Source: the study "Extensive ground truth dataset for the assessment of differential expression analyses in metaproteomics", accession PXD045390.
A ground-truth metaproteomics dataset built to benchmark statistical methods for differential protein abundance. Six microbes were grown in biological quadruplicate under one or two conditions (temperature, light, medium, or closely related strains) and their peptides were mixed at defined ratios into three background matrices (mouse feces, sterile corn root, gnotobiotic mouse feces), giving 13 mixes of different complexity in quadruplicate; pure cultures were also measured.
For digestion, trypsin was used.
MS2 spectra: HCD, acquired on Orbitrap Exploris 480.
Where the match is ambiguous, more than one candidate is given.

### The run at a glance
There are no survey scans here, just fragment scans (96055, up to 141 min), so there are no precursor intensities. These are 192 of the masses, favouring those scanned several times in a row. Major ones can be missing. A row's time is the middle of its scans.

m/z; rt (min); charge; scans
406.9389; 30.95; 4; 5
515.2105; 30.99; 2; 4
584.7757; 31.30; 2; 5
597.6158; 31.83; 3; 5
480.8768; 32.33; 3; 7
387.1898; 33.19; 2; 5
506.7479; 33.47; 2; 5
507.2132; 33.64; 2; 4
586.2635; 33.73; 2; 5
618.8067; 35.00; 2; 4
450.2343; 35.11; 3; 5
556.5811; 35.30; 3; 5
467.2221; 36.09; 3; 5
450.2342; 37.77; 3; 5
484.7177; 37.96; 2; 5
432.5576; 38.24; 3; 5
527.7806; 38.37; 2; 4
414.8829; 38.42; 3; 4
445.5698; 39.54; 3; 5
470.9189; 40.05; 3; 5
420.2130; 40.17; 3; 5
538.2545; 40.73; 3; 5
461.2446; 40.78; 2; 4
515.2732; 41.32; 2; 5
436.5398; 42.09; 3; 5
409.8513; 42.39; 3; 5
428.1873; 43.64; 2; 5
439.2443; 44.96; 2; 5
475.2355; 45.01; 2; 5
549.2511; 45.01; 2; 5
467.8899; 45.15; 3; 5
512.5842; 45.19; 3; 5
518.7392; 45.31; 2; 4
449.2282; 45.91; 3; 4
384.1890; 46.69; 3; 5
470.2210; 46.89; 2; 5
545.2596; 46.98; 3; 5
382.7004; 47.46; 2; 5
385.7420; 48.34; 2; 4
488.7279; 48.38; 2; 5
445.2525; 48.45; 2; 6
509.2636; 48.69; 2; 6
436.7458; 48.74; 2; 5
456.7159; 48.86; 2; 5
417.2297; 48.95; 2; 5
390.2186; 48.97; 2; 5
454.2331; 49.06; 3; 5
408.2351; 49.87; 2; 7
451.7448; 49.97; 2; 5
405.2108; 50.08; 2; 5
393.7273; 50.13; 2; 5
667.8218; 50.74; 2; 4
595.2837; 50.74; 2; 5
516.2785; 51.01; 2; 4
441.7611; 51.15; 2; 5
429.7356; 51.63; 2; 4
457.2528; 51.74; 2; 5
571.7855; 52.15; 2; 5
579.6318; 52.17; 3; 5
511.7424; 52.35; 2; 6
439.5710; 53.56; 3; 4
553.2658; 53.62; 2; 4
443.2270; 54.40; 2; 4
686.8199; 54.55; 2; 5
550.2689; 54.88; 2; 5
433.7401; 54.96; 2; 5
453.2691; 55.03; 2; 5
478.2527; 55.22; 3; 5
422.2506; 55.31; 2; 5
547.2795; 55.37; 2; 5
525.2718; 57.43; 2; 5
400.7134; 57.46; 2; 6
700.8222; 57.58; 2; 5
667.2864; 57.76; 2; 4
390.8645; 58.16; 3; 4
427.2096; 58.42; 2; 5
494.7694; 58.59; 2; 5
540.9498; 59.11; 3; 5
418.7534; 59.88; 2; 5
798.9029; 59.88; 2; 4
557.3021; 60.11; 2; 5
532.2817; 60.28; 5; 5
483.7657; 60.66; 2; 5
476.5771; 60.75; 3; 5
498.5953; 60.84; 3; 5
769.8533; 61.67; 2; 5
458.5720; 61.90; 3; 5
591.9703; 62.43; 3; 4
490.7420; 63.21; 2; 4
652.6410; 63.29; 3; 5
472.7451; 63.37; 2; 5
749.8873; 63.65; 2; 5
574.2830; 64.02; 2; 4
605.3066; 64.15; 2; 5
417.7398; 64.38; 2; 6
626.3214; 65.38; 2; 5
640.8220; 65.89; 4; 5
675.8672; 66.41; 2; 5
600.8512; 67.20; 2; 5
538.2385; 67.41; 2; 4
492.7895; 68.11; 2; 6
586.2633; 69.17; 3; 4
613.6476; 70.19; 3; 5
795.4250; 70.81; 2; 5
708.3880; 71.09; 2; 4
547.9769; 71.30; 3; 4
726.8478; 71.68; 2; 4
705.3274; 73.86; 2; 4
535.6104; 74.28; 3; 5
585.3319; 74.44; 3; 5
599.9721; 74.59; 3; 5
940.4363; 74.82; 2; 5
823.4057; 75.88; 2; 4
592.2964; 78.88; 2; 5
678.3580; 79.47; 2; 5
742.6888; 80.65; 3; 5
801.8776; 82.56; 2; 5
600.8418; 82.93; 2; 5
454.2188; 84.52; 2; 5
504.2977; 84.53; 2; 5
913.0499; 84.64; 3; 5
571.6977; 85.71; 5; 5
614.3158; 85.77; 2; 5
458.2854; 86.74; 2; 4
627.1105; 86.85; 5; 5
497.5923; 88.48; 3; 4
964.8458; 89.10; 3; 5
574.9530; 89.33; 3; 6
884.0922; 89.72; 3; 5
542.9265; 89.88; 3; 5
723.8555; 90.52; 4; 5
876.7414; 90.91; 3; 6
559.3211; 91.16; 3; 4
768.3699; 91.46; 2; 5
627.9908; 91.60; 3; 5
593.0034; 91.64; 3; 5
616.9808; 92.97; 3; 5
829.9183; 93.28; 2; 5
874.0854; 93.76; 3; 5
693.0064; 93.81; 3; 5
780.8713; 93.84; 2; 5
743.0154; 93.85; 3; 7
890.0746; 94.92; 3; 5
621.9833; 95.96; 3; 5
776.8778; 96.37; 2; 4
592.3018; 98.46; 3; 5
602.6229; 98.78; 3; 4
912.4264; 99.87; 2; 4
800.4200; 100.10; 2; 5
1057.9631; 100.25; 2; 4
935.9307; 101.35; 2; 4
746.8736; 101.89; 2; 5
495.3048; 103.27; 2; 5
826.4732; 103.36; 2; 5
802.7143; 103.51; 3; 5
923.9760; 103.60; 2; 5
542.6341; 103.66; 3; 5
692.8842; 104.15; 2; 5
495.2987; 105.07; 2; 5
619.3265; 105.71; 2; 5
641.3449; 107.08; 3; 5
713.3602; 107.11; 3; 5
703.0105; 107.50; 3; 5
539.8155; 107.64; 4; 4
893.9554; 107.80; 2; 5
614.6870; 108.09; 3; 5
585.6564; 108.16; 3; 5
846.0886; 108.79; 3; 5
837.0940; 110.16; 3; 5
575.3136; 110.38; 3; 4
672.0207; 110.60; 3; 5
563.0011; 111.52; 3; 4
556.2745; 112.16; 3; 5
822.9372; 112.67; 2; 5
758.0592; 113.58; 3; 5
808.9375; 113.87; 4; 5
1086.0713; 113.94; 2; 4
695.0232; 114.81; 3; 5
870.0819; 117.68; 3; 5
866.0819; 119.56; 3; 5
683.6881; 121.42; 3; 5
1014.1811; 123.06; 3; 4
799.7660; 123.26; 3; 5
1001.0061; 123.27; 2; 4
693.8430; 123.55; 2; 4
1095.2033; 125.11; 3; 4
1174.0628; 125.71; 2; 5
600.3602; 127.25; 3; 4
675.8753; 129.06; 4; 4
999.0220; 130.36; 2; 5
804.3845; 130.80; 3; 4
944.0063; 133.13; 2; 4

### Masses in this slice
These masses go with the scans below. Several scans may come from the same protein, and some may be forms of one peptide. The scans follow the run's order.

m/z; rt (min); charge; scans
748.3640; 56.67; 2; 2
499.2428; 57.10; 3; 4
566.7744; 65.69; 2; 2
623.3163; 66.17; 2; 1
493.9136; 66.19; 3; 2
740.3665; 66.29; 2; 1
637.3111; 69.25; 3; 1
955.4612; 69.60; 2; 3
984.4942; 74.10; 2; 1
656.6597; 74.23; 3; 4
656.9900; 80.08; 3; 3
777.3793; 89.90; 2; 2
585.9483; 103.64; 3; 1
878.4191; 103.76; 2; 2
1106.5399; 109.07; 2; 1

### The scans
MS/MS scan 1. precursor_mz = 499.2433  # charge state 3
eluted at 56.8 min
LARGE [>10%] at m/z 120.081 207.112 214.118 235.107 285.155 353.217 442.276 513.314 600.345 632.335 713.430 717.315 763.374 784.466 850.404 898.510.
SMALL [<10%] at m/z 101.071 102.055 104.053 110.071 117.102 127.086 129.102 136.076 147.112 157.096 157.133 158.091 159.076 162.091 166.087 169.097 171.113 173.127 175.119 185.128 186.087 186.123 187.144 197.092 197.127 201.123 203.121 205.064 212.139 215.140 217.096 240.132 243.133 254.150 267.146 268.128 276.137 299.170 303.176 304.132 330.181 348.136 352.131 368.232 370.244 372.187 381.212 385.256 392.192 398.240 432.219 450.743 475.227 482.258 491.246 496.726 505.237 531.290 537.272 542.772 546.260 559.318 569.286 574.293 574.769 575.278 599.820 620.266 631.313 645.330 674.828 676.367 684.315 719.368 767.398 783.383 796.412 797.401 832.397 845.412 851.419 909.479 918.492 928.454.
Ranked matches:
1) FSIGVM(ox)KPDGSGER (prob. 0.99)
What each peak is: y1 (175.119), y5 (505.237), y6 (620.266), y7 (717.315), y8 (845.412), y9^2 (496.726), y10^2 (546.260), y11^2 (574.769), y12^2 (631.313), y13^2 (674.828), b2 (235.107), y1-17 (158.091), y11-64^2 (542.772), b2-18 (217.096), b3-18 (330.181), a2 (207.112), imm(E) (102.055), imm(M) (104.053), imm(F) (120.081)
Another precursor seems to contribute: VNAISAGPIR [z=2] - b2 (214.118), b3 (285.155), y3 (385.256), b4 (398.240), y4 (442.276), y5 (513.314), y6 (600.345), y7 (713.430), y8 (784.466), y9 (898.510)

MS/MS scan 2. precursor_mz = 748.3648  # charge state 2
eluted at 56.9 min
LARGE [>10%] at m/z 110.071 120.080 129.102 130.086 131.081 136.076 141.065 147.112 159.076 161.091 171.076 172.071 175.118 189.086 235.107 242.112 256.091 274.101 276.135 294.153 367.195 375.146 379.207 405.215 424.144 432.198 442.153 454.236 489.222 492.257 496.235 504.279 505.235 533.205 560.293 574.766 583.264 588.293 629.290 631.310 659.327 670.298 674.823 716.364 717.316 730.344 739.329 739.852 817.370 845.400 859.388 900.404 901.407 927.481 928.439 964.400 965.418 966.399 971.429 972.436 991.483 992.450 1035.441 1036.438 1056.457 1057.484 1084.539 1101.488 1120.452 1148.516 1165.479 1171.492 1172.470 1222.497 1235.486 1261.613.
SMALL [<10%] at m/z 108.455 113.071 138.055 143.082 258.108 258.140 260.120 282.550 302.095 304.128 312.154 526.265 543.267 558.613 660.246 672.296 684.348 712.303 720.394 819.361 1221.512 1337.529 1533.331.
Same neutral mass as scan 1, in a different charge state and at about the same time. Recurring here: that scan's b2, y1, y5, y7, y8, y11^2, y12^2 and y13^2.
Ranked matches:
1) FSIGVM(ox)KPDGSGER (prob. 0.99)
What each peak is: y1 (175.118), y5 (505.235), y7 (717.316), y8 (845.400), y9 (992.450), y11 (1148.516), y11^2 (574.766), y12 (1261.613), y12^2 (631.310), y13^2 (674.823), b2 (235.107), b4 (405.215), b5 (504.279), b9 (991.483), y9-64 (928.439), y11-64 (1084.539), parent-64^2 (716.364), parent-17^2 (739.852), int(SGE-18) (256.091), int(SGE) (274.101), imm(F) (120.080)
Another precursor seems to contribute: ASNGEAM(ox)FSSEGYK [z=2] - y1 (147.112), b2 (159.076), y3 (367.195), y4 (496.235), y6 (670.298), y7 (817.370), y8 (964.400), y9 (1035.441)

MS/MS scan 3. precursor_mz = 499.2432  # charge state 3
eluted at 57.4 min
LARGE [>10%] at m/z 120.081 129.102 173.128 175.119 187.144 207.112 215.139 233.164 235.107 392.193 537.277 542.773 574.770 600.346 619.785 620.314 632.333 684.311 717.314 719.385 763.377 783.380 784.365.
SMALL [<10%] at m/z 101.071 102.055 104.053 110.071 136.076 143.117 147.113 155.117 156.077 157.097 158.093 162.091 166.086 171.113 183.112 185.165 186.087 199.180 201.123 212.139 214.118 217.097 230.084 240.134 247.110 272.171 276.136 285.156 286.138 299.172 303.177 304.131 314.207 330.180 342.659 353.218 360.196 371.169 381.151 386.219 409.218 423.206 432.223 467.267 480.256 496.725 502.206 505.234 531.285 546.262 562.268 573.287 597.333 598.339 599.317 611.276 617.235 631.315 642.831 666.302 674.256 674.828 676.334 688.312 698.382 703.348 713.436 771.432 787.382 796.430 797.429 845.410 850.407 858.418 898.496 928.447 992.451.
Same precursor as scan 1. Shared peaks include that scan's y5, y7, y8, y9^2, y10^2, y11^2, y12^2 and y13^2.
Ranked matches:
1) FSIGVM(ox)KPDGSGER (prob. 0.99)
What each peak is: y1 (175.119), y5 (505.234), y7 (717.314), y8 (845.410), y8^2 (423.206), y9 (992.451), y9^2 (496.725), y10^2 (546.262), y11^2 (574.770), y12^2 (631.315), y13^2 (674.828), b2 (235.107), y1-17 (158.093), y9-64 (928.447), y11-64^2 (542.773), y12-64^2 (599.317), y13-64^2 (642.831), b2-18 (217.097), b3-18 (330.180), a2 (207.112), int(GVM(ox)) (304.131), imm(E) (102.055), imm(M) (104.053), imm(F) (120.081)
Another precursor seems to contribute: FLDGAHAVDNHFR [z=3] - y4 (573.287), y5 (688.312), y6 (787.382), y7 (858.418)

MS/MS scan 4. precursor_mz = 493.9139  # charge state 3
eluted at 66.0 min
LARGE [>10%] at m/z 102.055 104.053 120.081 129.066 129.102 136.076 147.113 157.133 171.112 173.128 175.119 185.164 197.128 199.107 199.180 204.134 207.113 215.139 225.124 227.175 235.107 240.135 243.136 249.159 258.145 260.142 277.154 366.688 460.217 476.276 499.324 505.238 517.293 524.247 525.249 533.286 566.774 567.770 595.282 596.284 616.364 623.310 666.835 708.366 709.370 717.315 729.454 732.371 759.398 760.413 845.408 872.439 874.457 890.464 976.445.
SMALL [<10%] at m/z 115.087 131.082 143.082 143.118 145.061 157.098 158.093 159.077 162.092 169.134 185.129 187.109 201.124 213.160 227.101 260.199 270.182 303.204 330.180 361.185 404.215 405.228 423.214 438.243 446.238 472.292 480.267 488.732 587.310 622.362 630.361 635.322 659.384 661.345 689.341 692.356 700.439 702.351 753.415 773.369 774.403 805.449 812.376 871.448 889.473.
Against scan 3, the neutral mass is about 15.99 Da lighter. Shared peaks include scan 3's b2, y1, y5, y7, y8 and y8^2. Moved by the same mass, divided by the ion's charge: that scan's y9 to 976.445, y9^2 to 488.732, y11^2 to 566.774, y12^2 to 623.310, y13^2 to 666.835.
Ranked matches:
1) FSIGVMKPDGSGER (prob. 0.99)
What each peak is: y1 (175.119), y3 (361.185), y5 (505.238), y7 (717.315), y8 (845.408), y8^2 (423.214), y9 (976.445), y9^2 (488.732), y11^2 (566.774), y12^2 (623.310), y13^2 (666.835), b2 (235.107), b6 (635.322), y1-17 (158.093), b3-18 (330.180), a2 (207.113), int(IGV) (270.182), imm(E) (102.055), imm(M) (104.053), imm(F) (120.081)
Another precursor seems to contribute: ASVIVLAGEK [z=2] - y1 (147.113), b2 (159.077), b3 (258.145), y4 (404.215), y6 (616.364), y7 (729.454)

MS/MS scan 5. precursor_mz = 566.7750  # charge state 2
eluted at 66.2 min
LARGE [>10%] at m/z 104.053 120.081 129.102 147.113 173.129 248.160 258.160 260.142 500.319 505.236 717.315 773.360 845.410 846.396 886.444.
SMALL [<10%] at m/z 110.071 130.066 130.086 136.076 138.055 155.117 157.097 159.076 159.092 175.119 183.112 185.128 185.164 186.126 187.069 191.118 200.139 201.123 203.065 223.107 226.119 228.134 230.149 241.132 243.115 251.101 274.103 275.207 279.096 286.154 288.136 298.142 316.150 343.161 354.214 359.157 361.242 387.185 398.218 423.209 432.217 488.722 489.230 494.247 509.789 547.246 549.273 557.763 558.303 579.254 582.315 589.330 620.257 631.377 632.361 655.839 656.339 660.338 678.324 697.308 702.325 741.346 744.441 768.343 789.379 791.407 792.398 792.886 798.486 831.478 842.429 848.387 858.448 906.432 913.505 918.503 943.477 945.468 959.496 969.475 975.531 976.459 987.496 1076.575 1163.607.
Compared with scan 4, this peptide measures about 347.18 Da lighter. Recurring here: scan 4's y1, y5, y7, y8, y8^2 and y9. Shifted by that mass: that scan's b6 to 288.136 (b3 here).
Ranked matches:
1) GVMKPDGSGER (prob. 0.99)
What each peak is: y1 (175.119), y5 (505.236), y6 (620.257), y7 (717.315), y7^2 (359.157), y8 (845.410), y8^2 (423.209), y9 (976.459), b2 (157.097), b3 (288.136), y2-18 (286.154), b4-18 (398.218), a2 (129.102), a3 (260.142), parent-18^2 (557.763), int(SGE) (274.103), imm(M) (104.053)

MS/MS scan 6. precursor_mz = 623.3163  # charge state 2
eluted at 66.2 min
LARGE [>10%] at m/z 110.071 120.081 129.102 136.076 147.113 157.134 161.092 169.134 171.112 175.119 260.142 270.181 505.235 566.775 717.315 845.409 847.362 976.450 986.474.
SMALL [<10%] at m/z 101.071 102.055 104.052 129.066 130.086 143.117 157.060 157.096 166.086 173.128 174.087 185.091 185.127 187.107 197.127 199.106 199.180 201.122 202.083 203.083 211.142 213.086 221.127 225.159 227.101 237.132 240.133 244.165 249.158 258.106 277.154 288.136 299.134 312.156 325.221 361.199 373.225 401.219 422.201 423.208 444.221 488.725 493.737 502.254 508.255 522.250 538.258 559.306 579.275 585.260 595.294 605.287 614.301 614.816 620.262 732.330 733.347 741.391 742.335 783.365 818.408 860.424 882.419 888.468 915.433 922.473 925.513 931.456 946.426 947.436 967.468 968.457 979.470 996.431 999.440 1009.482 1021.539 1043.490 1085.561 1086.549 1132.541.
Relative to scan 5, the neutral mass is about 113.08 Da heavier. The peaks in common include that scan's y1, y5, y6, y7, y8, y8^2 and y9. Moved by the same mass: scan 5's b2 to 270.181 (b3 here), b3 to 401.219 (b4 here).
Ranked matches:
1) IGVMKPDGSGER (prob. 0.99)
What each peak is: y1 (175.119), y5 (505.235), y6 (620.262), y7 (717.315), y8 (845.409), y8^2 (423.208), y9 (976.450), y9^2 (488.725), y10^2 (538.258), y11 (1132.541), y11^2 (566.775), b2 (171.112), b3 (270.181), b4 (401.219), b7 (741.391), a2 (143.117), a4 (373.225), int(GSG) (202.083), int(GVM) (288.136), imm(E) (102.055), imm(M) (104.052)

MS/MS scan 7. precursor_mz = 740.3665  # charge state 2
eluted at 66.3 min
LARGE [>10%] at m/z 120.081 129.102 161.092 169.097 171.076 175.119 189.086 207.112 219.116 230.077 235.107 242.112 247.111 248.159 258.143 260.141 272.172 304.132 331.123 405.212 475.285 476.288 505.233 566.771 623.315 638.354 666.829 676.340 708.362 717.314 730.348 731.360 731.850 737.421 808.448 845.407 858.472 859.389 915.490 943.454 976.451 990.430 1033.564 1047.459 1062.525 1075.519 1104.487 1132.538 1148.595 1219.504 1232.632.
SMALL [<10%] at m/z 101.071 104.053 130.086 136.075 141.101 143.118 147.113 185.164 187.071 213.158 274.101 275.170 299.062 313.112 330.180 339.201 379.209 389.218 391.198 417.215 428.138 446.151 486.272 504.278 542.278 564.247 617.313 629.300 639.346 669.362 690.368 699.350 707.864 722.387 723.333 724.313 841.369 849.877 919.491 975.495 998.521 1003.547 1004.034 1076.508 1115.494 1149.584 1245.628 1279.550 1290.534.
The same neutral mass as scan 4, in a different charge state and at about the same time. Shared peaks include scan 4's y1, y5, y7, y8, y9, y11^2, y12^2 and y13^2.
Ranked matches:
1) FSIGVMKPDGSGER (prob. 0.99)
What each peak is: y1 (175.119), y5 (505.233), y7 (717.314), y8 (845.407), y9 (976.451), y10 (1075.519), y11 (1132.538), y11^2 (566.771), y12 (1245.628), y12^2 (623.315), y13^2 (666.829), b2 (235.107), b4 (405.212), b5 (504.278), b9 (975.495), b3-18 (330.180), b5-18 (486.272), b6-18 (617.313), a2 (207.112), a5 (476.288), parent-18^2 (731.360), parent-17^2 (731.850), int(SIG) (258.143), int(SGE) (274.101), int(GSGE) (331.123), imm(M) (104.053), imm(F) (120.081)

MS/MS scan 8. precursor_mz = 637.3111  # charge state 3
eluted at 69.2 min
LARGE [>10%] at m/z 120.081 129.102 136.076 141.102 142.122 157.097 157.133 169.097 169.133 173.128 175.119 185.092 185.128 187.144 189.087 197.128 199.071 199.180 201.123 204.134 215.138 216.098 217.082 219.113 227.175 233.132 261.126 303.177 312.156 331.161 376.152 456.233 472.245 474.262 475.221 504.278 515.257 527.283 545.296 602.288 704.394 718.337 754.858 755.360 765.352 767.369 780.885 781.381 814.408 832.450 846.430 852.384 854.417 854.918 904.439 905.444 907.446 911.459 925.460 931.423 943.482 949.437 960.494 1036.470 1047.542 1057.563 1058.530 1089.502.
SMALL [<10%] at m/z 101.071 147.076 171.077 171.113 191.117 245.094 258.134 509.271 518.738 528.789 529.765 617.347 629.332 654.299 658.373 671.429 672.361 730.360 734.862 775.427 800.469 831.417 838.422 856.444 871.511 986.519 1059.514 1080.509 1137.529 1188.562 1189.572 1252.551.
Ranked matches:
1) LTSTAAIDTSPSYSPDGAR (prob. 0.99)
What each peak is: y1 (175.119), y3 (303.177), y5 (515.257), y5^2 (258.134), y6 (602.288), y7 (765.352), y8 (852.384), y9 (949.437), y9^2 (475.221), y10 (1036.470), y10^2 (518.738), y11 (1137.529), y12 (1252.551), b2 (215.138), b5 (474.262), b6 (545.296), b7 (658.373), b11 (1058.530), y9-18 (931.423), b2-18 (197.128), b6-18 (527.283), b9-18 (856.444), b10-18 (943.482), a2 (187.144), int(STAA) (331.161), imm(Y) (136.076)
Another precursor seems to contribute: LISQGASITIDR [z=2] - b2 (227.175), y4 (504.278), y6 (704.394), y7 (775.427), y8 (832.450), y10 (1047.542)

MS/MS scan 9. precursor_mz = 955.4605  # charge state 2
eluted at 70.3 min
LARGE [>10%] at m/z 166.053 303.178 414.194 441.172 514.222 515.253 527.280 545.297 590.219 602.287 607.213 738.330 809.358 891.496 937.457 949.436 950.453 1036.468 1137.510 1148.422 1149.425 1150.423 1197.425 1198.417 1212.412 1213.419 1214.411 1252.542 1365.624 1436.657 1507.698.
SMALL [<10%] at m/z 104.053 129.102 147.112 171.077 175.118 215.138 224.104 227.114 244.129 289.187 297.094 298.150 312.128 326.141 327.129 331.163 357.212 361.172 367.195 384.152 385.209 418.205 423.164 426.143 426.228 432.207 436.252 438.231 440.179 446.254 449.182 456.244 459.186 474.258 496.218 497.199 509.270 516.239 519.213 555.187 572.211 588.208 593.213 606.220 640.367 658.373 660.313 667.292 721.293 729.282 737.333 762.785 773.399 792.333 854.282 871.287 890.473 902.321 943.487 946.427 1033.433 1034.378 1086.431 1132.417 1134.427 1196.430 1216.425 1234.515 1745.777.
The same neutral mass as scan 8, at another charge. Shared peaks include scan 8's y1, y3, y5, y6, y9, y10, y11 and y12.
Ranked matches:
1) LTSTAAIDTSPSYSPDGAR (prob. 0.99)
What each peak is: y1 (175.118), y3 (303.178), y4 (418.205), y5 (515.253), y6 (602.287), y9 (949.436), y10 (1036.468), y11 (1137.510), y12 (1252.542), y13 (1365.624), y14 (1436.657), y15 (1507.698), b2 (215.138), b5 (474.258), b6 (545.297), b7 (658.373), b8 (773.399), y12-18 (1234.515), b4-18 (385.209), b5-18 (456.244), b6-18 (527.280), b7-18 (640.367), b10-18 (943.487), int(TAA) (244.129), int(STAA) (331.163), int(TAAI) (357.212), int(TSTA) (361.172)

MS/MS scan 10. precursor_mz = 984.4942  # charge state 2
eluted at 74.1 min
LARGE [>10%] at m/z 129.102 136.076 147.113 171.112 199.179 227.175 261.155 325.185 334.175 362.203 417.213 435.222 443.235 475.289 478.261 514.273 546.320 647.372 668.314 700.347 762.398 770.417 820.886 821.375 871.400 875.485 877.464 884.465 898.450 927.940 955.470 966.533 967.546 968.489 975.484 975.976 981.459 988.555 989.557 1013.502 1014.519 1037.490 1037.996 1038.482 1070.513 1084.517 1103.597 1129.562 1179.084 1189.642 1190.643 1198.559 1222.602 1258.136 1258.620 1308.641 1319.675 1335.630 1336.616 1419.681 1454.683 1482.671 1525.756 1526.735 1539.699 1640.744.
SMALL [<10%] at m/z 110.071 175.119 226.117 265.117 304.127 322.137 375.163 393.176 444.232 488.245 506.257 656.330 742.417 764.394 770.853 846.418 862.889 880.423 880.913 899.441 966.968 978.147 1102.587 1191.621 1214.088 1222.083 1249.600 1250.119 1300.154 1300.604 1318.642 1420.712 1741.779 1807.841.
Ranked matches:
1) ILTTGFHNEGPTWAPNGR (prob. 0.99)
What each peak is: y1 (175.119), y4 (443.235), y5 (514.273), y6 (700.347), y8 (898.450), y9 (955.470), y10 (1084.517), y11 (1198.559), y12 (1335.630), y12^2 (668.314), y13 (1482.671), y14 (1539.699), y15 (1640.744), y15^2 (820.886), y16 (1741.779), y16^2 (871.400), y17^2 (927.940), b2 (227.175), b7 (770.417), b8 (884.465), b9 (1013.502), b10 (1070.513), b13 (1454.683), b14 (1525.756), y16-17^2 (862.889), a2 (199.179), a7 (742.417), parent-18^2 (975.484), parent-17^2 (975.976), imm(H) (110.071)
Another precursor seems to contribute: LGYTASVNAHKGDTNTESNLIDTAITNK [z=3] - y1 (147.113), b2 (171.112), y2 (261.155), b3 (334.175), y3 (362.203), b4 (435.222), y4 (475.289), b5 (506.257), y5 (546.320), y6 (647.372), y7 (762.398), y8 (875.485), y11 (1189.642)

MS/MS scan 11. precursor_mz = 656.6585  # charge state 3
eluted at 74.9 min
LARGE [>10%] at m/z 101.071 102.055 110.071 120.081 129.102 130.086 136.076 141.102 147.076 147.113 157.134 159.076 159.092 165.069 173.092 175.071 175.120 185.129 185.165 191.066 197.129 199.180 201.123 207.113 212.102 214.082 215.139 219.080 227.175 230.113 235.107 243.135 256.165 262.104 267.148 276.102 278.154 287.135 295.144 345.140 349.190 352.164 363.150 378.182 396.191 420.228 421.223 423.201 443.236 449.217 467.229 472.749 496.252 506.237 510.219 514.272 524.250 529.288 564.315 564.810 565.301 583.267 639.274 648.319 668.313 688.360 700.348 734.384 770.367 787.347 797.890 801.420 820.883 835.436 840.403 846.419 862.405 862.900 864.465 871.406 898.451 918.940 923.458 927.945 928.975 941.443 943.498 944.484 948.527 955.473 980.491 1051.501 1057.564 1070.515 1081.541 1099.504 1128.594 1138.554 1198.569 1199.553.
Same neutral mass as scan 10, in a different charge state. The peaks in common include that scan's y6, y8, y9, y11, y12^2, y15^2, y16^2 and y17^2.
Ranked matches:
1) ILTTGFHNEGPTWAPNGR (prob. 0.99)
What each peak is: y1 (175.120), y4 (443.236), y5 (514.272), y6 (700.348), y8 (898.451), y9 (955.473), y11 (1198.569), y12^2 (668.313), y15^2 (820.883), y16^2 (871.406), y17^2 (927.945), b2 (227.175), b10 (1070.515), y16-18^2 (862.405), y16-17^2 (862.900), y17-18^2 (918.940), a2 (199.180), imm(E) (102.055), imm(H) (110.071), imm(F) (120.081), imm(W) (159.092)
Another precursor seems to contribute: SSGTGDQFLAAMK [z=2] - y1 (147.113), b2 (175.071), y2 (278.154), y3 (349.190), y4 (420.228), y8 (923.458), y9 (980.491), y11 (1138.554)

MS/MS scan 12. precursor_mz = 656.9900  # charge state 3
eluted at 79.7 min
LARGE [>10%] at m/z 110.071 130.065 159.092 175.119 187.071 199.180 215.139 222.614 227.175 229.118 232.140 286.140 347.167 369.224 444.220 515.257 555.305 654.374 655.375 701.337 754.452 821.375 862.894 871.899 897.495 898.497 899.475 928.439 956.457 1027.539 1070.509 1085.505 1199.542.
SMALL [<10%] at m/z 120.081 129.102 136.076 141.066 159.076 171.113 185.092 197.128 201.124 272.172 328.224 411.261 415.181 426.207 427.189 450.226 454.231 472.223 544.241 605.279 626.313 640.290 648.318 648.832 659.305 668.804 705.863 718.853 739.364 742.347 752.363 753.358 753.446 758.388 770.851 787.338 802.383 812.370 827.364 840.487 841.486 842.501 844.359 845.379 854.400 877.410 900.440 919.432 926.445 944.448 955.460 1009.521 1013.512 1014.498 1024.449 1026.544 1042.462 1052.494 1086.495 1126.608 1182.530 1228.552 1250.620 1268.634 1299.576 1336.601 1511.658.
Against scan 10, the neutral mass is about 0.97 Da heavier. Shared peaks include scan 10's b2, b9 and y1. Moved by the same mass: scan 10's y4 to 444.220, y5 to 515.257, y6 to 701.337, y9 to 956.457, y10 to 1085.505.
Ranked matches:
1) ILTTGFHNEGPTWAPN(deam)GR (prob. 0.99)
What each peak is: y1 (175.119), y2 (232.140), y3 (347.167), y4 (444.220), y4^2 (222.614), y5 (515.257), y6 (701.337), y7 (802.383), y8^2 (450.226), y9 (956.457), y10 (1085.505), y11 (1199.542), y12 (1336.601), y12^2 (668.804), y14^2 (770.851), y15^2 (821.375), y16^2 (871.899), y17^2 (928.439), b2 (227.175), b3 (328.224), b9 (1013.512), b12 (1268.634), y4-18 (426.207), y4-17 (427.189), y15-18^2 (812.370), y16-18^2 (862.894), y17-18^2 (919.432), b4-18 (411.261), b12-18 (1250.620), b13-18^2 (718.853), a2 (199.180), int(TG-18) (141.066), int(TG) (159.076), int(EG) (187.071), int(LT-18) (197.128), int(LT) (215.139), imm(H) (110.071), imm(F) (120.081), imm(W) (159.092)

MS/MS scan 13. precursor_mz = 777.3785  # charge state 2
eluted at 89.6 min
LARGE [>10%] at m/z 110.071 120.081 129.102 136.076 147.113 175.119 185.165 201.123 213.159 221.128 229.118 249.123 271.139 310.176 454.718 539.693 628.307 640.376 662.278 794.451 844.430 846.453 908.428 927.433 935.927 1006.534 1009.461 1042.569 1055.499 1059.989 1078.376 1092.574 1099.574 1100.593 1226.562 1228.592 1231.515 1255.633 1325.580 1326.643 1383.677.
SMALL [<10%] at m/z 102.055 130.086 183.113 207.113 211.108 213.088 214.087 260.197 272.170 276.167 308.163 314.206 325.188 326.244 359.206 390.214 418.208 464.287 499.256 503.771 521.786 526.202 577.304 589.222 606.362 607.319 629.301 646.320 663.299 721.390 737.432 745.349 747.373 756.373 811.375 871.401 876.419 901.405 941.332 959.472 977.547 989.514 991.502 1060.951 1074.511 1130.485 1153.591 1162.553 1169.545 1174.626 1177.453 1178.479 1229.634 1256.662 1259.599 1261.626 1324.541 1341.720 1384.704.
Ranked matches:
1) EVVGNFPGM(ox)TFSPR (prob. 0.99)
What each peak is: y1 (175.119), y2 (272.170), y3 (359.206), y5 (607.319), y7 (811.375), y8 (908.428), y8^2 (454.718), y9 (1055.499), y10 (1169.545), y11 (1226.562), b2 (229.118), b5 (499.256), b6 (646.320), y7-64 (747.373), y8-64 (844.430), y9-64 (991.502), y12-64 (1261.626), b2-18 (211.108), b3-18 (310.176), b6-18 (628.307), a1 (102.055), a2 (201.123), int(VGN) (271.139), int(VGNF) (418.208), imm(F) (120.081)
Another precursor seems to contribute: LVTFEDDQGAYDQKDAAGFIK [z=3] - y1 (147.113), b2 (213.159), y2 (260.197), b3 (314.206), y4 (464.287), y6 (606.362), y7 (721.390), y9 (977.547), y10 (1092.574), y11 (1255.633)

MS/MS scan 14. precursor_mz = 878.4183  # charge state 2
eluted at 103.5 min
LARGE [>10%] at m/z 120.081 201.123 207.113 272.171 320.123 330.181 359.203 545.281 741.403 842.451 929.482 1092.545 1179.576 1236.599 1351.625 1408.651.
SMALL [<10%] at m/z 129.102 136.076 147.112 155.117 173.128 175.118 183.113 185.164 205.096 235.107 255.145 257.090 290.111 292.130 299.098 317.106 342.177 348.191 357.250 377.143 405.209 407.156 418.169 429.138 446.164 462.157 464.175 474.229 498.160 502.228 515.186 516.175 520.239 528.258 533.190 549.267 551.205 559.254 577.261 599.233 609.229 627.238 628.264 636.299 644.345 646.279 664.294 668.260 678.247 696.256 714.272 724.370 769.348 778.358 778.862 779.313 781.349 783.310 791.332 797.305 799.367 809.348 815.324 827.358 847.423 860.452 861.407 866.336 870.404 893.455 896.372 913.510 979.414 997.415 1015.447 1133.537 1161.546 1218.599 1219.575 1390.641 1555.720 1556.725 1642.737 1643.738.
Ranked matches:
1) ISFGDGSYSTPVWSPR (prob. 0.99)
What each peak is: y1 (175.118), y2 (272.171), y3 (359.203), y4 (545.281), y5 (644.345), y6 (741.403), y7 (842.451), y8 (929.482), y9 (1092.545), y10 (1179.576), y11 (1236.599), y12 (1351.625), y13 (1408.651), y14 (1555.720), y14^2 (778.358), y15 (1642.737), b2 (201.123), b3 (348.191), b4 (405.209), b5 (520.239), b6 (577.261), b7 (664.294), b8 (827.358), y2-17 (255.145), y3-17 (342.177), y4-17 (528.258), y6-17 (724.370), y11-17 (1219.575), y13-18 (1390.641), b2-18 (183.113), b3-18 (330.181), b5-18 (502.228), b6-18 (559.254), b7-18 (646.279), b8-18 (809.348), b9-18 (896.372), b10-18 (997.415), a2 (173.128), a6 (549.267), a7 (636.299), int(FG) (205.096), int(SF-28) (207.113), int(SF) (235.107), int(SFG) (292.130), int(GDGS) (317.106), int(FGD) (320.123), int(FGDG) (377.143), int(SFGD) (407.156), imm(F) (120.081), imm(Y) (136.076), y14^2+i (778.862), y14+i (1556.725)

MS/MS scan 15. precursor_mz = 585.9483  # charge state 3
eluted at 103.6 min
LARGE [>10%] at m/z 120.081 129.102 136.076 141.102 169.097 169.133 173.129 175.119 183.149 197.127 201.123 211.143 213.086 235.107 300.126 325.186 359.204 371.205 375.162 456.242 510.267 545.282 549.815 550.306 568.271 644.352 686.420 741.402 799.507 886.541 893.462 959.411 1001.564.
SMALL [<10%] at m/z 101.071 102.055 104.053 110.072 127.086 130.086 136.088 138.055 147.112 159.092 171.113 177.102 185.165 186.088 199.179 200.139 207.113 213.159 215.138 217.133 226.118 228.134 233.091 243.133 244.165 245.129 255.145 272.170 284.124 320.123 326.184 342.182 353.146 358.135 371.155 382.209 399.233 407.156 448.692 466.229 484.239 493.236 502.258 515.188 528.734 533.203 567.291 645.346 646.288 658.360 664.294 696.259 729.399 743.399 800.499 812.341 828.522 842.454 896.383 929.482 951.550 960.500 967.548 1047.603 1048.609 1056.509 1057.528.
Same neutral mass as scan 14, at another charge and at about the same time. The peaks in common include that scan's y1, y2, y3, y4, y5, y6, y7 and y8.
Ranked matches:
1) ISFGDGSYSTPVWSPR (prob. 0.99)
What each peak is: y1 (175.119), y2 (272.170), y3 (359.204), y4 (545.282), y5 (644.352), y6 (741.402), y6^2 (371.205), y7 (842.454), y8 (929.482), b2 (201.123), b7 (664.294), y2-17 (255.145), y8-18^2 (456.242), b7-18 (646.288), b9-18 (896.383), a2 (173.129), int(FGD) (320.123), int(SFGD) (407.156), int(PVWSP) (567.291), imm(F) (120.081), imm(Y) (136.076), imm(W) (159.092)

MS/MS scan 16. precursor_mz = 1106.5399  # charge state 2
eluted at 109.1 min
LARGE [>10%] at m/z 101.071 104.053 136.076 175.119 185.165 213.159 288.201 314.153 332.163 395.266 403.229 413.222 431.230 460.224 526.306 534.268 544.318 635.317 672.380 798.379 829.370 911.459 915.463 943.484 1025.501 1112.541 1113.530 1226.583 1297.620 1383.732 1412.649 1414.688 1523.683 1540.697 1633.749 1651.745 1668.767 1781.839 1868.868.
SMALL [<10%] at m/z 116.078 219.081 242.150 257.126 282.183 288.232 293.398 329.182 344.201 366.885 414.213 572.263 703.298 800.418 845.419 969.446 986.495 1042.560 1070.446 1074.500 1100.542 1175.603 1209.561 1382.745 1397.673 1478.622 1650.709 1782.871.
Ranked matches:
1) VIMSLQQDANSNIYTMDLR (prob. 0.99)
What each peak is: y1 (175.119), y2 (288.201), y3 (403.229), y4 (534.268), y5 (635.317), y6 (798.379), y7 (911.459), y8 (1025.501), y9 (1112.541), y10 (1226.583), y11 (1297.620), y12 (1412.649), y13 (1540.697), y14 (1668.767), y15 (1781.839), y16 (1868.868), b2 (213.159), b3 (344.201), b4 (431.230), b5 (544.318), b6 (672.380), b7 (800.418), b8 (915.463), b9 (986.495), b10 (1100.542), b13 (1414.688), y10-17 (1209.561), y13-17 (1523.683), y14-17 (1651.745), b4-18 (413.222), b5-18 (526.306), b13-17 (1397.673), a2 (185.165), int(MS) (219.081), int(LQ) (242.150), int(QQ) (257.126), int(IMS-18) (314.153), int(SLQ) (329.182), int(IMS) (332.163), int(MSLQ) (460.224), imm(Q) (101.071), imm(M) (104.053), imm(Y) (136.076)

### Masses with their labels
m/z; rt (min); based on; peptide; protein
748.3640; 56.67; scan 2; FSIGVM(ox)KPDGSGER; tolB
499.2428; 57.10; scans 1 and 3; FSIGVM(ox)KPDGSGER; tolB
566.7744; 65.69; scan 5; GVMKPDGSGER; tolB
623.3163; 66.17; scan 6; IGVMKPDGSGER; tolB
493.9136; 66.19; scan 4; FSIGVMKPDGSGER; tolB
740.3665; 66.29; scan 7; FSIGVMKPDGSGER; tolB
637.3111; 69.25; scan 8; LTSTAAIDTSPSYSPDGAR; tolB
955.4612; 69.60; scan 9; LTSTAAIDTSPSYSPDGAR; tolB
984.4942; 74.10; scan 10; ILTTGFHNEGPTWAPNGR; tolB
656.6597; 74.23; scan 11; ILTTGFHNEGPTWAPNGR; tolB
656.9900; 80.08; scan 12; ILTTGFHNEGPTWAPN(deam)GR; tolB
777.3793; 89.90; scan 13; EVVGNFPGM(ox)TFSPR; tolB
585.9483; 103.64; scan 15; ISFGDGSYSTPVWSPR; tolB
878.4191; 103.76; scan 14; ISFGDGSYSTPVWSPR; tolB
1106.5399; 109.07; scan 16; VIMSLQQDANSNIYTMDLR; tolB

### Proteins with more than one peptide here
- Scans 1, 2, 3, 4, 5, 6, 7, 8, 9, 10, 11, 12, 13, 14, 15 and 16: 8 peptides of Tol-Pal system protein TolB (tolB, Q1MC72, Rhizobium johnstonii). These scans cover residues 240-253, 261-279, 286-304, 330-345 and 359-390 of its 435 residues.